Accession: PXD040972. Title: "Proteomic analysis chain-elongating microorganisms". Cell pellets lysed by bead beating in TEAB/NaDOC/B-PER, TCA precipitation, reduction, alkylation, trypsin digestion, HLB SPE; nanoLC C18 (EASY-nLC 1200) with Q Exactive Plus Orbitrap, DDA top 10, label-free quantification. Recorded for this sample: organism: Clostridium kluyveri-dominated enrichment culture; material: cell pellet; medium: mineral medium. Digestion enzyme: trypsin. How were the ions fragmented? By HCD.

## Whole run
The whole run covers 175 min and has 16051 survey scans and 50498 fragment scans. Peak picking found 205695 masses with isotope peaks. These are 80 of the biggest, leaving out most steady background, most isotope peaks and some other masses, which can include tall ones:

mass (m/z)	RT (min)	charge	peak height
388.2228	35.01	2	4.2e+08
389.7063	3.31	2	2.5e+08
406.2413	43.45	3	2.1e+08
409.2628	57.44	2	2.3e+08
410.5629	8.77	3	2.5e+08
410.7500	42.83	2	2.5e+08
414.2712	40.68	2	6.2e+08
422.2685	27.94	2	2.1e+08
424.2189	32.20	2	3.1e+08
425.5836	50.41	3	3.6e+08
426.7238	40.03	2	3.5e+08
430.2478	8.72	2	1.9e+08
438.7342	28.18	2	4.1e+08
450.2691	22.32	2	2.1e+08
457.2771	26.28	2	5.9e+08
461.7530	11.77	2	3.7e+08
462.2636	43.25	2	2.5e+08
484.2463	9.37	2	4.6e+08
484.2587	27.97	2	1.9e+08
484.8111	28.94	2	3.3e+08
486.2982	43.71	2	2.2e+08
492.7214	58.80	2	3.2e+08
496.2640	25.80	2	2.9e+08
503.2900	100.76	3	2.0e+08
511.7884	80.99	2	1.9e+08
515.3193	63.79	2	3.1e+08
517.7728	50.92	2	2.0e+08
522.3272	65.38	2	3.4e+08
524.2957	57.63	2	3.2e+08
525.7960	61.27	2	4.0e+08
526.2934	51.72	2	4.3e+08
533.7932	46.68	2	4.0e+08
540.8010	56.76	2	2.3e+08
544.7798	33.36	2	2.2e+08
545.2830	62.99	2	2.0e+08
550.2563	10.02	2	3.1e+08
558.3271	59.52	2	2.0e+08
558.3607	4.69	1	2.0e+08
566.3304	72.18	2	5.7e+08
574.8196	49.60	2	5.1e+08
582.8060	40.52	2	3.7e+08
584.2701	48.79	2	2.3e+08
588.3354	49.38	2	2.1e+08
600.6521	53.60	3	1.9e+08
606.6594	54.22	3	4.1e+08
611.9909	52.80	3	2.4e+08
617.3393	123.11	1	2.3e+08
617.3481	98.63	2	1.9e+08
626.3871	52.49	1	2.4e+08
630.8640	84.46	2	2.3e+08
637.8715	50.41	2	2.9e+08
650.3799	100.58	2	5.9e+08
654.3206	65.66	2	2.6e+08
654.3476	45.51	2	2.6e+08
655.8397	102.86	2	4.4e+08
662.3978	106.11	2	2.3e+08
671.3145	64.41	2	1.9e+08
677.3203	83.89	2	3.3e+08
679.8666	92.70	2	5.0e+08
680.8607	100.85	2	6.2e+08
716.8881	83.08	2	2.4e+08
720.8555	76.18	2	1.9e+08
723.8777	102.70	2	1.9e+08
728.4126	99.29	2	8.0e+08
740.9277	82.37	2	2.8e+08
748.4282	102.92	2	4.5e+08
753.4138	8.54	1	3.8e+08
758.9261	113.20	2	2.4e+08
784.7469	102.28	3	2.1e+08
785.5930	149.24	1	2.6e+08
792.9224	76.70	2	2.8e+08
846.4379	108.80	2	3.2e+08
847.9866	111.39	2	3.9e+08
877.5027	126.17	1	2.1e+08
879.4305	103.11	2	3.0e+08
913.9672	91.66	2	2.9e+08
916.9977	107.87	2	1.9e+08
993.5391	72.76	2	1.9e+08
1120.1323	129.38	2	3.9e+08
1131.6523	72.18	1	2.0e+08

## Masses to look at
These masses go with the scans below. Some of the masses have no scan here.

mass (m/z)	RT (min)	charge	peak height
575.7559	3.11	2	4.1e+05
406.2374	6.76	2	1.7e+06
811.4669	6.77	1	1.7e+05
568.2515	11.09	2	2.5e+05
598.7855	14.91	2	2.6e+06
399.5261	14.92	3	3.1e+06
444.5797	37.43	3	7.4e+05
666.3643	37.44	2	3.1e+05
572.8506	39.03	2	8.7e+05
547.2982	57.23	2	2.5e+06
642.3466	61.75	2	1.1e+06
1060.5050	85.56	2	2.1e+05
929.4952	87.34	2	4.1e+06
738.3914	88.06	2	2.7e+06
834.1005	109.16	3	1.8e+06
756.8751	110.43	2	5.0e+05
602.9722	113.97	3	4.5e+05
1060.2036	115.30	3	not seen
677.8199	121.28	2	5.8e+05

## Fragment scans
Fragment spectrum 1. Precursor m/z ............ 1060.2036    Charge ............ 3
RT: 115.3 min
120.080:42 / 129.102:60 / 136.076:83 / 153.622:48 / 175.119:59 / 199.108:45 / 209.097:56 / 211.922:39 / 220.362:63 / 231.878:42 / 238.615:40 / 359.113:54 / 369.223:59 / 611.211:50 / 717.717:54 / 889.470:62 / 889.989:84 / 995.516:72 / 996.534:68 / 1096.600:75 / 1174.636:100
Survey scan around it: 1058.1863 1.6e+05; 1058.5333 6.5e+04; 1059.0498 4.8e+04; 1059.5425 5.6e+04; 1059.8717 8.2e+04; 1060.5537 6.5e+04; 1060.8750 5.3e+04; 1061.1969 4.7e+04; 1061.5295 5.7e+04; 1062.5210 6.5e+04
Best match: no peptide assigned

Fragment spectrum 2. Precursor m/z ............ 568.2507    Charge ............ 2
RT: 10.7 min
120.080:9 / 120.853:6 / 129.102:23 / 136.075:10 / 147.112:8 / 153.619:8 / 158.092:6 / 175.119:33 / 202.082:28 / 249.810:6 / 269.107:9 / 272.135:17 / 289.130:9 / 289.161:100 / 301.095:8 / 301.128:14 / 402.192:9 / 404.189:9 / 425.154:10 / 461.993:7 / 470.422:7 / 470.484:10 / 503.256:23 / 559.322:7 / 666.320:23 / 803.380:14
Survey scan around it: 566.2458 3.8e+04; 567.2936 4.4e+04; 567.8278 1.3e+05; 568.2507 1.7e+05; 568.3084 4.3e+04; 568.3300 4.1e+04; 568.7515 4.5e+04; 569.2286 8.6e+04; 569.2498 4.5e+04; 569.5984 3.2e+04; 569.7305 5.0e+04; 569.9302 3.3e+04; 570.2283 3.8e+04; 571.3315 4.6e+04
Best match: SNMHYVN[+0.9840]NR
Conf.: 0.98
Fragment ions:
y2 289.161
y1 175.119
b2 202.082
y5 666.320
y4 503.256
y2-NH3 272.135
int(HY) 301.128
y6 803.380
immonium Y 136.075
int(MH) 269.107
y6²⁺ 402.192
y3 404.189
y1-NH3 158.092

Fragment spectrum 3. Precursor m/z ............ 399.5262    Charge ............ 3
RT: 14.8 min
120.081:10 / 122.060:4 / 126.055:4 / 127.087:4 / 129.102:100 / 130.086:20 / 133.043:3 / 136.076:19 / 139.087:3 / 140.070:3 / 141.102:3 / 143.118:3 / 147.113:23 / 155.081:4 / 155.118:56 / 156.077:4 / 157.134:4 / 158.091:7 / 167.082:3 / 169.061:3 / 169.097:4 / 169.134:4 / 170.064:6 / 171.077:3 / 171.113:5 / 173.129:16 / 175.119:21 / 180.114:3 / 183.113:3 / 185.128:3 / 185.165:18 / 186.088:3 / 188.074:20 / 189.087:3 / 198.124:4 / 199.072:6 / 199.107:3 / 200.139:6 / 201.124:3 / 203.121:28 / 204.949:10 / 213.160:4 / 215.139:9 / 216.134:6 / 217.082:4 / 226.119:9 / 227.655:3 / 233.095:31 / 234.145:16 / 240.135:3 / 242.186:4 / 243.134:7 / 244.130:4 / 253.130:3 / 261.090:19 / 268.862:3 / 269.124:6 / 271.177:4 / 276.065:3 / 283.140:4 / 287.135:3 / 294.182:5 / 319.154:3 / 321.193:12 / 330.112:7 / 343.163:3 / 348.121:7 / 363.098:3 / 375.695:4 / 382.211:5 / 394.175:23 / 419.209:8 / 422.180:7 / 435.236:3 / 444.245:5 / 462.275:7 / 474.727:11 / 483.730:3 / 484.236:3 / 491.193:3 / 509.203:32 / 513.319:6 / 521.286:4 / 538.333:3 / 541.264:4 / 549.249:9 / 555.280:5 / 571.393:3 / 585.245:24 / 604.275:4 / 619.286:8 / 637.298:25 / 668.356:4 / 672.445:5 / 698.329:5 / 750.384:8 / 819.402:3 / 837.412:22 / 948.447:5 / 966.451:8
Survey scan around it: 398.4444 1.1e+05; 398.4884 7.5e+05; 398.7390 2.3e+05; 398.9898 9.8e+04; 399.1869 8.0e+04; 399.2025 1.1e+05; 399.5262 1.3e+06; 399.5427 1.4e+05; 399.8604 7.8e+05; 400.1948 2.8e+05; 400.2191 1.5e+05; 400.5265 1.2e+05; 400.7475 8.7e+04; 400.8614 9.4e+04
Best match: VMESLKDC[+57.0215]SK
Conf.: 0.99
Fragment ions:
y1-H2O 129.102
y4 509.203
a2 203.121
y5 637.298
y1 147.113
y3 394.175
y7 837.412
y1-NH3 130.086
y2 234.145
y8-H2O²⁺ 474.727
y9²⁺ 549.249
y8 966.451
y6 750.384
y7²⁺ 419.209
y5-H2O 619.286
int(MES) 348.121
int(MES-H2O) 330.112
y2-H2O 216.134
int(SLKD) 444.245
y8-H2O 948.447
y6²⁺ 375.695
y4-H2O 491.193
y7-H2O 819.402
immonium C(cam) 133.043
int(DC[+57.0215]S) 363.098
y8²⁺ 483.730
y5²⁺ 319.154

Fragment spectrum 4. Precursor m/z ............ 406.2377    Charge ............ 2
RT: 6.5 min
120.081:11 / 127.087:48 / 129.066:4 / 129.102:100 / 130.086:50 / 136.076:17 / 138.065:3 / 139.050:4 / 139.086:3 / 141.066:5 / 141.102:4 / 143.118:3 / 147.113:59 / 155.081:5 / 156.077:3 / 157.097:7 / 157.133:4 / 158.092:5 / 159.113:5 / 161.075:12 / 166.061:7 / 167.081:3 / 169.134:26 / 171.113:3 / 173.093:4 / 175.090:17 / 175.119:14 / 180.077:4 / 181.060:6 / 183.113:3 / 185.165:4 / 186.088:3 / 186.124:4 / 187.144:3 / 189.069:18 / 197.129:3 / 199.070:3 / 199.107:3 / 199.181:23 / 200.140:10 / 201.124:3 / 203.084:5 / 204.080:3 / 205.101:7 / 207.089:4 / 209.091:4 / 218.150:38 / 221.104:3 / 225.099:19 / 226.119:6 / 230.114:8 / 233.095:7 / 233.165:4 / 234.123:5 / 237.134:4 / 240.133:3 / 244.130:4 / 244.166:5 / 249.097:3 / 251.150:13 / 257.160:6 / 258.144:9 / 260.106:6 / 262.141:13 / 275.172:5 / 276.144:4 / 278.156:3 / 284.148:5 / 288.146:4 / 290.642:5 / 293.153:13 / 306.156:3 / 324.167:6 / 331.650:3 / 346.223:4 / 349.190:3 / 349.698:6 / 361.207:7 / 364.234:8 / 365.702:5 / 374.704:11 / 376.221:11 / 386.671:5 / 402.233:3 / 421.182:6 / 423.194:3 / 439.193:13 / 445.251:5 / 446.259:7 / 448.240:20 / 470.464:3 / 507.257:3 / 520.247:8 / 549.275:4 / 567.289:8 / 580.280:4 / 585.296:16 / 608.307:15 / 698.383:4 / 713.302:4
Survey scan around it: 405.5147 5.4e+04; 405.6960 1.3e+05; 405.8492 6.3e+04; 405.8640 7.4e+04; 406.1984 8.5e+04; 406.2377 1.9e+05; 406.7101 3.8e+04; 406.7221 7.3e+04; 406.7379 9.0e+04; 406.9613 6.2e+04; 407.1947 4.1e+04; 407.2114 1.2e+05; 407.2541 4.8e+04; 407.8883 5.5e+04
Best match: LLHSVDK
Conf.: 0.99
Fragment ions:
y1-H2O 129.102
y1 147.113
y1-NH3 130.086
a2 199.181
y4 448.240
y5 585.296
y2 262.141
int(HSVD) 439.193
y5²⁺ 293.153
y5-H2O 567.289
b3 364.234
y3 361.207
y6²⁺ 349.698
int(HSV) 324.167
y5-H2O²⁺ 284.148
y2-H2O 244.130
b3-H2O 346.223
y6 698.383
int(HSV-H2O) 306.156

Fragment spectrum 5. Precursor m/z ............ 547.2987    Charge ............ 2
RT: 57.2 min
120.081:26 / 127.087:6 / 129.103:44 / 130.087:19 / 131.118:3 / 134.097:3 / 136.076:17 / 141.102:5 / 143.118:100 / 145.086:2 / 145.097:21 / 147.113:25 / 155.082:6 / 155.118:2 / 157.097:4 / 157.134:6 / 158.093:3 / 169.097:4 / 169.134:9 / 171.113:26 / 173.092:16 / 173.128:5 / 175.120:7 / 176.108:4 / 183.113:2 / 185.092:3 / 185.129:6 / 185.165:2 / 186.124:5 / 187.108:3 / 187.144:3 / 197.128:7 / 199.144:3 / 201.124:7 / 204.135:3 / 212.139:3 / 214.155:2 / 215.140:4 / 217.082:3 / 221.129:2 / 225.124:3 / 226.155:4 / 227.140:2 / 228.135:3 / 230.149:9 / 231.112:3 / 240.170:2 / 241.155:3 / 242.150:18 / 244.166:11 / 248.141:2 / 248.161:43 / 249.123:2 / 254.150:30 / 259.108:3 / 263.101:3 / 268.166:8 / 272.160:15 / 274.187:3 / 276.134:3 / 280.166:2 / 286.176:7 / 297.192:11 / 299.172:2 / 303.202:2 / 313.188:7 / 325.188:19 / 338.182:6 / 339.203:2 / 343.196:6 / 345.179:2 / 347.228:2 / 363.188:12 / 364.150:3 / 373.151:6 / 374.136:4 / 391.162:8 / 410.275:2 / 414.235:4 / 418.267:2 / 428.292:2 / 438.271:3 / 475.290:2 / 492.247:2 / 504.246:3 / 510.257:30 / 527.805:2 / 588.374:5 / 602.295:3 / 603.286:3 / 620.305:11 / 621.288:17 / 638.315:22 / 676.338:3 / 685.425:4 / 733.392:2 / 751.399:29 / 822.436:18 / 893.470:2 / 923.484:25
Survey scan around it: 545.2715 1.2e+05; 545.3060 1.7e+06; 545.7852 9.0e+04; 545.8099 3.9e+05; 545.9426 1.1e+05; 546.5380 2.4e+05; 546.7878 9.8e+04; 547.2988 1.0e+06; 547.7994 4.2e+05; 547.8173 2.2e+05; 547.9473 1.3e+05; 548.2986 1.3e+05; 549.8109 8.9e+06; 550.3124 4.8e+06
Best match: GITAIQFDTK
Conf.: 0.99
Fragment ions:
a2 143.118
y1-H2O 129.103
y2 248.161
b3-H2O 254.150
y4 510.257
y6 751.399
b2 171.113
immonium F 120.081
y8 923.484
y1 147.113
y5 638.315
int(TA-CO) 145.097
b4-H2O 325.188
y1-NH3 130.087
int(IQ) 242.150
y7 822.436
y5-NH3 621.288
int(TA) 173.092
b3 272.160
y3 363.188
a3 244.166
y5-H2O 620.305
y2-H2O 230.149
int(QFD) 391.162
int(ITA-H2O) 268.166
int(IT-H2O) 197.128
int(AIQ) 313.188
int(ITA) 286.176
int(TA-H2O) 155.082
int(AI-CO) 157.134
b4 343.196
int(AI) 185.129
int(TAIQ) 414.235
int(IT) 215.140
int(IT-CO) 187.144
int(FDT) 364.150
int(QF) 276.134
int(IQFD) 504.246
int(DT) 217.082
b5-H2O 438.271
int(FD) 263.101
y4-H2O 492.247
int(QF-CO) 248.141
y3-H2O 345.179
y6-H2O 733.392
int(IQ-CO) 214.155

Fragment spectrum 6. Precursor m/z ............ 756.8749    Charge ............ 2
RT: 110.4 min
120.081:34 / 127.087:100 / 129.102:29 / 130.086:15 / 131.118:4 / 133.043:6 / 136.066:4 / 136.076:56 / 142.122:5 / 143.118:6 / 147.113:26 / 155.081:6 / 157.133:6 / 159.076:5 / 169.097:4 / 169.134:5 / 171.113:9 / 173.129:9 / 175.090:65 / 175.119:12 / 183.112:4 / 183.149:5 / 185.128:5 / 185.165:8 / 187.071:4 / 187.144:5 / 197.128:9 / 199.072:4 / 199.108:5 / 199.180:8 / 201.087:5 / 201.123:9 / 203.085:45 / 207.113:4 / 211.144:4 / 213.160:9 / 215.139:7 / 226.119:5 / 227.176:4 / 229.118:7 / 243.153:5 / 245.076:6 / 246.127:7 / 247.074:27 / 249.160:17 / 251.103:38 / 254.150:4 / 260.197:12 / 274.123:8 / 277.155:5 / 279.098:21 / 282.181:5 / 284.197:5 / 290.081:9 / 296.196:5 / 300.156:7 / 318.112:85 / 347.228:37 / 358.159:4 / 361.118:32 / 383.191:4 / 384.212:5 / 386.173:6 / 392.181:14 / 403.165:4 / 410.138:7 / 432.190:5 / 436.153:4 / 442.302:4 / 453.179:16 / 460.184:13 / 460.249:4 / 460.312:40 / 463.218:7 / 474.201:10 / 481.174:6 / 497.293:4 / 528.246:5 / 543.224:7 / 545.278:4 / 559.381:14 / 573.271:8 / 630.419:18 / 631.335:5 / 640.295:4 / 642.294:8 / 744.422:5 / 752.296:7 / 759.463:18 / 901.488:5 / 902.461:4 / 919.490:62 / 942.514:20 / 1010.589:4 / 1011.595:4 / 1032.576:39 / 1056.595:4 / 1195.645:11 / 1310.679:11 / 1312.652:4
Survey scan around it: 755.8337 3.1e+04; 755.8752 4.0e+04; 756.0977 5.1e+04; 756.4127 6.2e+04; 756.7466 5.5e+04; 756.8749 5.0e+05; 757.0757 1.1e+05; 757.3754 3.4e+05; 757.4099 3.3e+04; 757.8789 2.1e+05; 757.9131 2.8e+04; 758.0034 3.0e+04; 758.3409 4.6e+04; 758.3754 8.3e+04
Best match: AMDYLC[+57.0215]EAVLSLK
Conf.: 0.99
Fragment ions:
b3 318.112
a2 175.090
y8 919.490
immonium Y 136.076
b2 203.085
y4 460.312
y9 1032.576
int(DY-CO) 251.103
y3 347.228
int(C[+57.0215]EA) 361.118
y1-H2O 129.102
int(MD) 247.074
y1 147.113
int(DY) 279.098
y6 630.419
y7 759.463
int(YL-CO) 249.160
a4 453.179
y1-NH3 130.086
y5 559.381
int(DYL) 392.181
int(C[+57.0215]EAV) 460.184
y2 260.197
y10 1195.645
int(LC[+57.0215]EA) 474.201
int(LS) 201.123
int(AV) 171.113
int(LS-CO) 173.129
int(VL) 213.160
int(C[+57.0215]E) 290.081
int(VL-CO) 185.165
int(LC[+57.0215]) 274.123
int(MDY) 410.138
int(EAV) 300.156
int(LC[+57.0215]-CO) 246.127
int(AV-CO) 143.118
b4 481.174
immonium C(cam) 133.043
int(YL) 277.155
int(AVL) 284.197
y8-H2O 901.488
int(EA) 201.087
int(LC[+57.0215]E) 403.165
y8²⁺ 460.249
y4-H2O 442.302
y8-NH3 902.461
int(LS-H2O) 183.112

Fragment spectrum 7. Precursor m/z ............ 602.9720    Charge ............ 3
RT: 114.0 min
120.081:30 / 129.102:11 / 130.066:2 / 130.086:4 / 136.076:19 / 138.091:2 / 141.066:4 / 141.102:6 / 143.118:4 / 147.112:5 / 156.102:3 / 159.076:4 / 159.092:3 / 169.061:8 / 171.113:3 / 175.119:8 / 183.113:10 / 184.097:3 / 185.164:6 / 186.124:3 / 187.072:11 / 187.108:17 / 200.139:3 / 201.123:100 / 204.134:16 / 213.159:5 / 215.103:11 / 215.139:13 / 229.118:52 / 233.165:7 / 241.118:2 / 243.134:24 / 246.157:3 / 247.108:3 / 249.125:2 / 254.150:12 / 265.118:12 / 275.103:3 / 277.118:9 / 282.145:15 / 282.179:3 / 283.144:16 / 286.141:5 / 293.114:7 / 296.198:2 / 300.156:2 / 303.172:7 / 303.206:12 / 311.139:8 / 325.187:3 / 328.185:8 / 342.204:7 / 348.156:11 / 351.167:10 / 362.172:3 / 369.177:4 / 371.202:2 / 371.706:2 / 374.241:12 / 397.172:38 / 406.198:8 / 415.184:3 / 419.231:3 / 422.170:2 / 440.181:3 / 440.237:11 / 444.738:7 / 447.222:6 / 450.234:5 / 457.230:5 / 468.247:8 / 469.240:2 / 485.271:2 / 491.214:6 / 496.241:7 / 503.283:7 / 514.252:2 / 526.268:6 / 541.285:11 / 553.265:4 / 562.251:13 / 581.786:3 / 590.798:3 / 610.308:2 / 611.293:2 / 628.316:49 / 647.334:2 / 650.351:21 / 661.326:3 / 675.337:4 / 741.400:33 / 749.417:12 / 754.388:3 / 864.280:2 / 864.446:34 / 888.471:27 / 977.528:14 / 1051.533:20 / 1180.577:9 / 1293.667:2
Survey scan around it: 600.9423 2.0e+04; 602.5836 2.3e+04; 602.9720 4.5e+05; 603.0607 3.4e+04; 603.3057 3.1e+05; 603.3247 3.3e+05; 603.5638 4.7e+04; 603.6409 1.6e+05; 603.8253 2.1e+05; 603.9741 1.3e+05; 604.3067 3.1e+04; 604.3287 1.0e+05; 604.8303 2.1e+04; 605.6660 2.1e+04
Best match: EGLDVLEYFISTHGAR
Conf.: 0.99
Fragment ions:
y6 628.316
b4-H2O 397.172
y7 741.400
immonium F 120.081
y8 888.471
y9 1051.533
immonium Y 136.076
b3-H2O 282.145
y4 440.237
b2 187.072
y5 541.285
y10 1180.577
b2-H2O 169.061
y1 175.119
int(LEY) 406.198
int(LDV) 328.185
b5-H2O 496.241
int(VLE) 342.204
y8²⁺ 444.738
y9²⁺ 526.268
int(GLD) 286.141
int(DVLE) 457.230
int(LEYF) 553.265
a2 159.076
b4 415.184
int(EYF) 440.181
y10²⁺ 590.798
y2 246.157
y13²⁺ 754.388
y10-H2O²⁺ 581.786
y11²⁺ 647.334
y7²⁺ 371.202
y6-NH3 611.293
b5 514.252
int(EYF-H2O) 422.170
y11 1293.667
y6-H2O 610.308
b3 300.156

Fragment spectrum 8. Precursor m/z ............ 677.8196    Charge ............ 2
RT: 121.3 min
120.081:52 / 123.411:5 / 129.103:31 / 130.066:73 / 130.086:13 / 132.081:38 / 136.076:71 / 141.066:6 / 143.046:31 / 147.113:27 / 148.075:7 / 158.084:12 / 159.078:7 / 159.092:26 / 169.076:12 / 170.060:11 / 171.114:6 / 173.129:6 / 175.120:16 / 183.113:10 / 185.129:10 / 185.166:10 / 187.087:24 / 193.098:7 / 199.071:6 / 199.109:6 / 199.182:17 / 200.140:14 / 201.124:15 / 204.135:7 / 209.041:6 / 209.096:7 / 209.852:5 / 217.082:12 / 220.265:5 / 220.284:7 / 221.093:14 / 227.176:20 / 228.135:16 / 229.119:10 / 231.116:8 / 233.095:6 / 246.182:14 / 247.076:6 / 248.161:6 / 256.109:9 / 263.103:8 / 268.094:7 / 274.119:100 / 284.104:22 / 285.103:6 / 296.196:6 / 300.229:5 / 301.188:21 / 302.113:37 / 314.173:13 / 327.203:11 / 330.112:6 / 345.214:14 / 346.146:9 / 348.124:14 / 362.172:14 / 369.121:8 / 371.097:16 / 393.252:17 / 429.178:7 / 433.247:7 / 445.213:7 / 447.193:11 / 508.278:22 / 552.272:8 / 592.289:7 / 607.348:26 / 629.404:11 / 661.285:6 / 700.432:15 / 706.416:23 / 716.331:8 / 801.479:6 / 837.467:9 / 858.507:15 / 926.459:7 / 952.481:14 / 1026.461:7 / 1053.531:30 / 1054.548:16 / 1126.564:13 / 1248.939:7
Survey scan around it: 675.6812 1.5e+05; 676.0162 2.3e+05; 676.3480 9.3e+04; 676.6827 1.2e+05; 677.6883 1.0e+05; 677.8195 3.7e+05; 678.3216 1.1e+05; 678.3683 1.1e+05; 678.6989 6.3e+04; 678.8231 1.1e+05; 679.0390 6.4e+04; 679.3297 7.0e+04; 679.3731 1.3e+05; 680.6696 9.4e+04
Best match: DWTDMVVDFVK
Conf.: 0.99
Fragment ions:
a2 274.119
immonium F 120.081
b2 302.113
y1-H2O 129.103
y9 1053.531
y1 147.113
immonium W 159.092
y5 607.348
y6 706.416
y4 508.278
b2-H2O 284.104
y3 393.252
int(VDF) 362.172
y2 246.182
y8 952.481
int(TDM) 348.124
int(VVD) 314.173
y1-NH3 130.086
int(TDMV) 447.193
int(DMV) 346.146
int(DMVV) 445.213
int(TDM-H2O) 330.112

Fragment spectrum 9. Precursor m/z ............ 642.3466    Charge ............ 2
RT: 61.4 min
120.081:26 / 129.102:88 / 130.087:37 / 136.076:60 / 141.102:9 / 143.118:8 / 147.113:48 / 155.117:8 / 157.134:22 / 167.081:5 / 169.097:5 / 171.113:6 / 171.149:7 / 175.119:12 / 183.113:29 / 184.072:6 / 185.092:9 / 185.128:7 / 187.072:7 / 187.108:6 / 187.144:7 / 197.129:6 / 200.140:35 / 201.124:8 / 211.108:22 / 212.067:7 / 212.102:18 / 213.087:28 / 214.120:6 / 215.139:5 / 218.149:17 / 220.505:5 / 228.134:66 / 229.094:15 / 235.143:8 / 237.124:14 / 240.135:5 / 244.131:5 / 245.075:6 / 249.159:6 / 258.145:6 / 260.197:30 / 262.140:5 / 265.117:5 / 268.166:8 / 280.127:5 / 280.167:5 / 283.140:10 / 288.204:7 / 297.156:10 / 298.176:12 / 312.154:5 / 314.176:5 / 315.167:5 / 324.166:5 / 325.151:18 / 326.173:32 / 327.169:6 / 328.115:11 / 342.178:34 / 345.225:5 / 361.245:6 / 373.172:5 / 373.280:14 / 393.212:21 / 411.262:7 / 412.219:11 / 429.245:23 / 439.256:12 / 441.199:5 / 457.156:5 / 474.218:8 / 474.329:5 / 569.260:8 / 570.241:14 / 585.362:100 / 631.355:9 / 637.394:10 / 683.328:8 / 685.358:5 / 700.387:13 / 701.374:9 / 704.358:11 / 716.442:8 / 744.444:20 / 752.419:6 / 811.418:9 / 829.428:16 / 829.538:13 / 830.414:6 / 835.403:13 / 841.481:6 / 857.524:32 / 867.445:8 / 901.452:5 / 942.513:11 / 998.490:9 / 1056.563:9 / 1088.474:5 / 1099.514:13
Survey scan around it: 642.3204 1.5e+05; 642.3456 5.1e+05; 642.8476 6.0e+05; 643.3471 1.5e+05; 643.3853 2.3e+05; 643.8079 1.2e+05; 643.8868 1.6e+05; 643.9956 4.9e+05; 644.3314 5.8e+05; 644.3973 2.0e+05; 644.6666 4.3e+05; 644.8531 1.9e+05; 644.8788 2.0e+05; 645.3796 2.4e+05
Best match: LNNIEDPDIIK
Conf.: 0.99
Fragment ions:
y5 585.362
y1-H2O 129.102
b2 228.134
y1 147.113
y1-NH3 130.087
a2 200.140
b3 342.178
int(PDI) 326.173
y2 260.197
b2-NH3 211.108
b3-NH3 325.151
y7 829.428
y3 373.280
y6 700.387
int(PDII) 439.256
y8 942.513
int(DPD) 328.115
y7-H2O 811.418
y9 1056.563
int(EDPD) 457.156
b3-H2O 324.166
int(DPDI) 441.199

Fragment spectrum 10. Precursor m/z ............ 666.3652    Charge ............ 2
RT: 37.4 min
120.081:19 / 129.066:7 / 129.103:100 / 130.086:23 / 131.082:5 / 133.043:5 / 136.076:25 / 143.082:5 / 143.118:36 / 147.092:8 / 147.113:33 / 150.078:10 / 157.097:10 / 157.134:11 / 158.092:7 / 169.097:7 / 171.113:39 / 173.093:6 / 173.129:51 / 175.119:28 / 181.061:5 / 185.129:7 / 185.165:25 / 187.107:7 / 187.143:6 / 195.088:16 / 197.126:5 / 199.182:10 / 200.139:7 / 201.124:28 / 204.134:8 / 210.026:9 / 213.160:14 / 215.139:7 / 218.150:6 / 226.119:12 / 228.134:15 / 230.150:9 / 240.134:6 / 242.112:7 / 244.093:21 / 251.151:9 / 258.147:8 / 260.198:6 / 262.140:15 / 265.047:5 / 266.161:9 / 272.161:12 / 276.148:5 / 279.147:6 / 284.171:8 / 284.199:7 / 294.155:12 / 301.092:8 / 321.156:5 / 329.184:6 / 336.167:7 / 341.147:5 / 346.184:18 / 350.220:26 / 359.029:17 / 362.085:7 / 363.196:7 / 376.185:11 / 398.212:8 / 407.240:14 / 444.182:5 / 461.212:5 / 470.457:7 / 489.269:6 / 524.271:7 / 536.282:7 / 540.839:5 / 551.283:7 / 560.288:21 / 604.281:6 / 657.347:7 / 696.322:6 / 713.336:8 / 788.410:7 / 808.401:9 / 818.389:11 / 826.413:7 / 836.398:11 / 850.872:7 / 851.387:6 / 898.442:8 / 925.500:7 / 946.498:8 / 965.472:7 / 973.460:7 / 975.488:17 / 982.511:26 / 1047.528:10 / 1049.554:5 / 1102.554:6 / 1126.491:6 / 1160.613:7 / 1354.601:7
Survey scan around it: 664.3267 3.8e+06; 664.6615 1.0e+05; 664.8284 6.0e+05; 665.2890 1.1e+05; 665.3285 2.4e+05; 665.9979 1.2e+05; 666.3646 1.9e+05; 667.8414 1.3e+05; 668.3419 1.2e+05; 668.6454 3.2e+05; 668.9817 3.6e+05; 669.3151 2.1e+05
Best match: AVLTKDDVLNDK at M+1
Conf.: 0.99
Fragment ions:
y1-H2O 129.103
b2 171.113
a2 143.118
y1 147.113
y1-NH3 130.086
y2 262.140
y3 376.185
y7 818.389
y9 1047.528
y8 946.498
b3 284.199
parent-NH3²⁺ 657.347
b7-H2O²⁺ 363.196
y10 1160.613
y9²⁺ 524.271
y4 489.269

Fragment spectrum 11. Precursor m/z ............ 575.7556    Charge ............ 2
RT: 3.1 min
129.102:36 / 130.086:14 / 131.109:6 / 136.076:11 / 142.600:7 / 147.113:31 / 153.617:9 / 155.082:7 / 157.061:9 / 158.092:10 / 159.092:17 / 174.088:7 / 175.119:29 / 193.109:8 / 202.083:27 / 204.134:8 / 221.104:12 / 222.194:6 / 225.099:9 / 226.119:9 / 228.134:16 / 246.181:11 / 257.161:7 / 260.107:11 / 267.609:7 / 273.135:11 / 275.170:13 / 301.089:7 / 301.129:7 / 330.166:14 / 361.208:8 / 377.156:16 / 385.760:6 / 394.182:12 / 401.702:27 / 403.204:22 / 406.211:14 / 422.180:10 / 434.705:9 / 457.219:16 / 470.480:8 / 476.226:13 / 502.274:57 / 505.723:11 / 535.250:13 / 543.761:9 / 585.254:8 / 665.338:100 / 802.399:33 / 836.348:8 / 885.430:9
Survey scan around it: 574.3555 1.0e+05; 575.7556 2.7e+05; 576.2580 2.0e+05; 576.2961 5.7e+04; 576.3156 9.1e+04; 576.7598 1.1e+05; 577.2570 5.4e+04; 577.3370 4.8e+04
Best match: SNM[+15.9949]HYVNNR
Conf.: 0.99
Fragment ions:
y5 665.338
y4 502.274
y6 802.399
y1 175.119
y6²⁺ 401.702
b2 202.083
y3 403.204
int(HY-CO) 273.135
immonium Y 136.076
b4-CH4SO 422.180
y1-NH3 158.092
y7-CH4SO 885.430
parent-CH4SO²⁺ 543.761
int(HY) 301.129
a2 174.088

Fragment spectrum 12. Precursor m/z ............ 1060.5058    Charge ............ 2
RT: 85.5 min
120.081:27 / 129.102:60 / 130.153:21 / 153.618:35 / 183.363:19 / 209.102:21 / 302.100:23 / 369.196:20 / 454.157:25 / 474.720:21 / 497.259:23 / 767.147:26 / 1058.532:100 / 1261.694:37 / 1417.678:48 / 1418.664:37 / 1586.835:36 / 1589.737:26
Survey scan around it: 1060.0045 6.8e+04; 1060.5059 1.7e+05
Best match: LVSTEGDPDFPVNEGALC[+57.0215]AK at M+1
Conf.: 0.60
Lower-ranked matches: something unlisted (confidence 0.40)
Fragment ions:
y10 1058.532
y1-H2O 129.102
y13 1417.678
immonium F 120.081
y15 1589.737
int(EGD) 302.100

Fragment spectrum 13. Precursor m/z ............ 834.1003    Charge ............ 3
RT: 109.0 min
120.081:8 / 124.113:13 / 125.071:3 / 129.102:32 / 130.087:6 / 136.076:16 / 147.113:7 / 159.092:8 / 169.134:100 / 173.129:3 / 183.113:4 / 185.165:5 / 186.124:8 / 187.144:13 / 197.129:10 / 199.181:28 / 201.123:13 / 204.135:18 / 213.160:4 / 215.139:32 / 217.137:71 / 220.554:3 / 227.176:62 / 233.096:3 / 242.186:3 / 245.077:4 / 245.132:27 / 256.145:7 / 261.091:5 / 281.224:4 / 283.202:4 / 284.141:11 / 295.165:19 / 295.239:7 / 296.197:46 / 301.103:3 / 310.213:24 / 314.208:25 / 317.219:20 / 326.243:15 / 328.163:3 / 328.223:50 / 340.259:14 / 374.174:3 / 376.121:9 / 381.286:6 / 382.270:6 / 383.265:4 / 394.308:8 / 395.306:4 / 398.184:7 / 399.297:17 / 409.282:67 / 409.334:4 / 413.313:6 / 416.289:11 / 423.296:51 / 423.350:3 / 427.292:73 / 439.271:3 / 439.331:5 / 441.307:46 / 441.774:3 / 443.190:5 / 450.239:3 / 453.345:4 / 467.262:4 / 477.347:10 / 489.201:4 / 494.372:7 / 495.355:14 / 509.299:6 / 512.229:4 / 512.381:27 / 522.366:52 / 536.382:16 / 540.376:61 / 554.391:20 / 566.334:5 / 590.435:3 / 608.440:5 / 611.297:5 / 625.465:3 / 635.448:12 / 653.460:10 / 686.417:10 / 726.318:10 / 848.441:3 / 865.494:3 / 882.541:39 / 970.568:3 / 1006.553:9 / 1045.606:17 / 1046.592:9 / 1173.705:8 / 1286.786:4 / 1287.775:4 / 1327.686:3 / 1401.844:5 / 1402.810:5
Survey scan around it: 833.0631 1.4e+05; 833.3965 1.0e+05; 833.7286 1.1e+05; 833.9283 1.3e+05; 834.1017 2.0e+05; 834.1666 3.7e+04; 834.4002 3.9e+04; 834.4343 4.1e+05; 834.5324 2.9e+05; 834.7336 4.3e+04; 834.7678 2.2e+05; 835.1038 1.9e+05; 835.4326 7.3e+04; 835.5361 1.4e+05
Best match: LMEDPWNNVDIKYPVGNVVLGK
Conf.: 0.99
Fragment ions:
a2 217.137
y9 882.541
y1-H2O 129.102
b2 245.132
y3 317.219
y2 204.135
y10 1045.606
immonium Y 136.076
y4 416.289
y7 686.417
y18²⁺ 1006.553
y2-H2O 186.124
immonium W 159.092
y11 1173.705
y1 147.113
y1-NH3 130.087
y12 1286.786
b4 489.201
b3 374.174
y9²⁺ 441.774

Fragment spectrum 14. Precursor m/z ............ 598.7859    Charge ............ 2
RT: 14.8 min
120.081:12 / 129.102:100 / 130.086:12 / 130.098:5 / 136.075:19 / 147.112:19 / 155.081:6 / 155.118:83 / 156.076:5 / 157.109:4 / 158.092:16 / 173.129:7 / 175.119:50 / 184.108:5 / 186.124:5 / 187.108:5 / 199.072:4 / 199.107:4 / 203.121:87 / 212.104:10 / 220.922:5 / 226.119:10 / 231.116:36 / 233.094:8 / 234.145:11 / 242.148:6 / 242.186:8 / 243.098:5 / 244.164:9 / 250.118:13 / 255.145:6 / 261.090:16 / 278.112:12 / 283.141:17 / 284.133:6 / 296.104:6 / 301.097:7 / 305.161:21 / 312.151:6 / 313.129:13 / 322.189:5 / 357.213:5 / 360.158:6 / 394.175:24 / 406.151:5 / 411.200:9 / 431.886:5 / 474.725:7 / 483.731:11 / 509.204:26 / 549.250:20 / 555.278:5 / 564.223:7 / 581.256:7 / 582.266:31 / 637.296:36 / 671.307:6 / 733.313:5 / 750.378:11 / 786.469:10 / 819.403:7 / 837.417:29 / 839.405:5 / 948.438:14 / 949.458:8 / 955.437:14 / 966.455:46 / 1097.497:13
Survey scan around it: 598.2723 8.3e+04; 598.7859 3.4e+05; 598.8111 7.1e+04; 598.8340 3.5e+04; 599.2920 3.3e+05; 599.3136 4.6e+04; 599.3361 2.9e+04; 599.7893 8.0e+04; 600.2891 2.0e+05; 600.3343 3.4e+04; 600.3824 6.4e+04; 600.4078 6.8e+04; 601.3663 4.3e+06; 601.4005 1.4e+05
The same neutral mass as scan 3, in a different charge state and at about the same time. The peaks in common include that scan's y3, y4, y5, y6, y7, y8, y8²⁺ and y9²⁺.
Best match: VMESLKDC[+57.0215]SK
Conf.: 0.99
Fragment ions:
y1-H2O 129.102
a2 203.121
y8 966.455
b2 231.116
y5 637.296
y7 837.417
y4 509.204
y3 394.175
y9²⁺ 549.250
y1 147.112
y8-H2O 948.438
y9 1097.497
y1-NH3 130.086
y8²⁺ 483.731
y2 234.145
y6 750.378
y8-H2O²⁺ 474.725
y7-H2O 819.403
b3 360.158
int(LKD) 357.213

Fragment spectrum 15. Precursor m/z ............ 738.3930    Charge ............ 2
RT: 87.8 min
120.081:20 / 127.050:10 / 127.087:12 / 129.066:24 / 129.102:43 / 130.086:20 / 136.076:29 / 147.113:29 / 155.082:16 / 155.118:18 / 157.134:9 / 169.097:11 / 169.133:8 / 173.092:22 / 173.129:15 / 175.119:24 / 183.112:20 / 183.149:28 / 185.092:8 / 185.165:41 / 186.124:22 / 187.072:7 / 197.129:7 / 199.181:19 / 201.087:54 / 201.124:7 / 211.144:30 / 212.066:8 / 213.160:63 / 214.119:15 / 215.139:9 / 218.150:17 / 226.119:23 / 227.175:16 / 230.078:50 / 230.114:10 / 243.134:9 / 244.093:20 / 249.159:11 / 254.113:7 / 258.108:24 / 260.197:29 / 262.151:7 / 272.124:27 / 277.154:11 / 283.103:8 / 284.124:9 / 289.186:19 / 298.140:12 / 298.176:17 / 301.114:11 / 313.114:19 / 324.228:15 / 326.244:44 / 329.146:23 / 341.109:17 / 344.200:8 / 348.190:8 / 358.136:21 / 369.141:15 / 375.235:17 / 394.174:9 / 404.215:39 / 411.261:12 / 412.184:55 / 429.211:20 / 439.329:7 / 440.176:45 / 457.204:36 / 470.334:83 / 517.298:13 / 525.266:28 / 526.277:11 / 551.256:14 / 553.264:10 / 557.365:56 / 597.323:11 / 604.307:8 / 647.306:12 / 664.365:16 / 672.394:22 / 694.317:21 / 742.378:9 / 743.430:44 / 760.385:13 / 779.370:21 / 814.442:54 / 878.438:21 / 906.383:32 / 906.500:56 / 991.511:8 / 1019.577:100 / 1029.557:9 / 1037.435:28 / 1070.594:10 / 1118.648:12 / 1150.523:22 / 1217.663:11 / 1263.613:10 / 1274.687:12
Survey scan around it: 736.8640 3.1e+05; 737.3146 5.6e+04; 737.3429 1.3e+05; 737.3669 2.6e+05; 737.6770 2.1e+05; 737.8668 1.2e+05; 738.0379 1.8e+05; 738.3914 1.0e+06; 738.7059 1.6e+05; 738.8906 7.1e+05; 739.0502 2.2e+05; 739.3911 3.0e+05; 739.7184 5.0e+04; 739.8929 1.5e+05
Best match: GADNVLYADSPLLK
Conf.: 0.99
Fragment ions:
y9 1019.577
y4 470.334
y8 906.500
y5 557.365
b5-NH3 440.176
y7 743.430
y1-H2O 129.102
b5 457.204
immonium Y 136.076
y2 260.197
y1 147.113
b2 129.066
int(DNV) 329.146
y6 672.394
b4 358.136
a5 429.211
b3 244.093
y1-NH3 130.086
int(SPL) 298.176
b4-NH3 341.109
int(PLL) 324.228
int(SPLL) 411.261
y10 1118.648
int(ADN) 301.114
b6-NH3 553.264
int(LYA) 348.190

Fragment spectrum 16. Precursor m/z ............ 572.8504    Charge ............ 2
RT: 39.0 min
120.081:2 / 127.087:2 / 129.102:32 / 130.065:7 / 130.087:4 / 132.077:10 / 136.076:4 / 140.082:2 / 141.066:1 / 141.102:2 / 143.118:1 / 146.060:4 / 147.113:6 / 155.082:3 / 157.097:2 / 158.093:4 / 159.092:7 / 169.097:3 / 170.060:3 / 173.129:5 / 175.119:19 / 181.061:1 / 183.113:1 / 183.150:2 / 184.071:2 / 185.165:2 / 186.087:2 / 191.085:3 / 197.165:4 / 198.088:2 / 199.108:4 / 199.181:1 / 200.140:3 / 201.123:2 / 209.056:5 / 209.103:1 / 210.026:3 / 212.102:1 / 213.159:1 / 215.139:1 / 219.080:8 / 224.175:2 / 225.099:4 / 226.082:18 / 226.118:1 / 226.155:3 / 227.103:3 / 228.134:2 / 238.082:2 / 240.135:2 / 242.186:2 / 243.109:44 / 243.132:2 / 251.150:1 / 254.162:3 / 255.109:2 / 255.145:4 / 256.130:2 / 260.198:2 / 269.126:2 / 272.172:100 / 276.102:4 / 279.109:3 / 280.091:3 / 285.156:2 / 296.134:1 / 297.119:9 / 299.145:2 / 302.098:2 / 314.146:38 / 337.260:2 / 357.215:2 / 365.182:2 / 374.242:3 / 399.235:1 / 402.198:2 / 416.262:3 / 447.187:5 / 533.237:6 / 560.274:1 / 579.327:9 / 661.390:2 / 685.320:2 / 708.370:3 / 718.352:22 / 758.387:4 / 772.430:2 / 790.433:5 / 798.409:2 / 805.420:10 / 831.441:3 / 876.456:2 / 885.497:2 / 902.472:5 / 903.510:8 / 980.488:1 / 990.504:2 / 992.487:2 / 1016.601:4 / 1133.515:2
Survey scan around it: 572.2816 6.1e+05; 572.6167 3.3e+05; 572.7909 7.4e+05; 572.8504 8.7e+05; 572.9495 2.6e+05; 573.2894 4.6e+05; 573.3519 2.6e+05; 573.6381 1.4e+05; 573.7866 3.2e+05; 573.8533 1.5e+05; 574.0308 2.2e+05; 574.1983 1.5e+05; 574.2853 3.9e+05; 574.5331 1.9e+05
Best match: KLIESSINIK
Conf.: 0.90
Fragment ions:
y1-H2O 129.102
y8 903.510
y1 147.113
y7 790.433
y1-NH3 130.087
y9 1016.601
y3 374.242
y6 661.390
b8 885.497
b2-H2O 224.175
y7-H2O 772.430
y3-NH3 357.215
b3-H2O 337.260
b2 242.186
y2 260.198

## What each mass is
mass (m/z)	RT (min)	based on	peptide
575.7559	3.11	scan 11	SNM[+15.9949]HYVNNR
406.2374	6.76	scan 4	LLHSVDK
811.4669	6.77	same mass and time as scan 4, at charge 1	LLHSVDK
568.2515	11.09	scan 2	SNMHYVN[+0.9840]NR
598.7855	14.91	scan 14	VMESLKDC[+57.0215]SK
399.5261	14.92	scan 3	VMESLKDC[+57.0215]SK
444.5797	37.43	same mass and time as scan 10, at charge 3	AVLTKDDVLNDK at M+1
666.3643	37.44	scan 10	AVLTKDDVLNDK at M+1
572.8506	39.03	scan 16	KLIESSINIK
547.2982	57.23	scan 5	GITAIQFDTK
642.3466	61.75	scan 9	LNNIEDPDIIK
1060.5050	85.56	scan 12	LVSTEGDPDFPVNEGALC[+57.0215]AK at M+1 (uncertain)
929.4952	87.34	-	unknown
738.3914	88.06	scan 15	GADNVLYADSPLLK
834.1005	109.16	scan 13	LMEDPWNNVDIKYPVGNVVLGK
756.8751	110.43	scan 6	AMDYLC[+57.0215]EAVLSLK
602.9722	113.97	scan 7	EGLDVLEYFISTHGAR
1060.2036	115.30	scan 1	unknown
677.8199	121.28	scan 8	DWTDMVVDFVK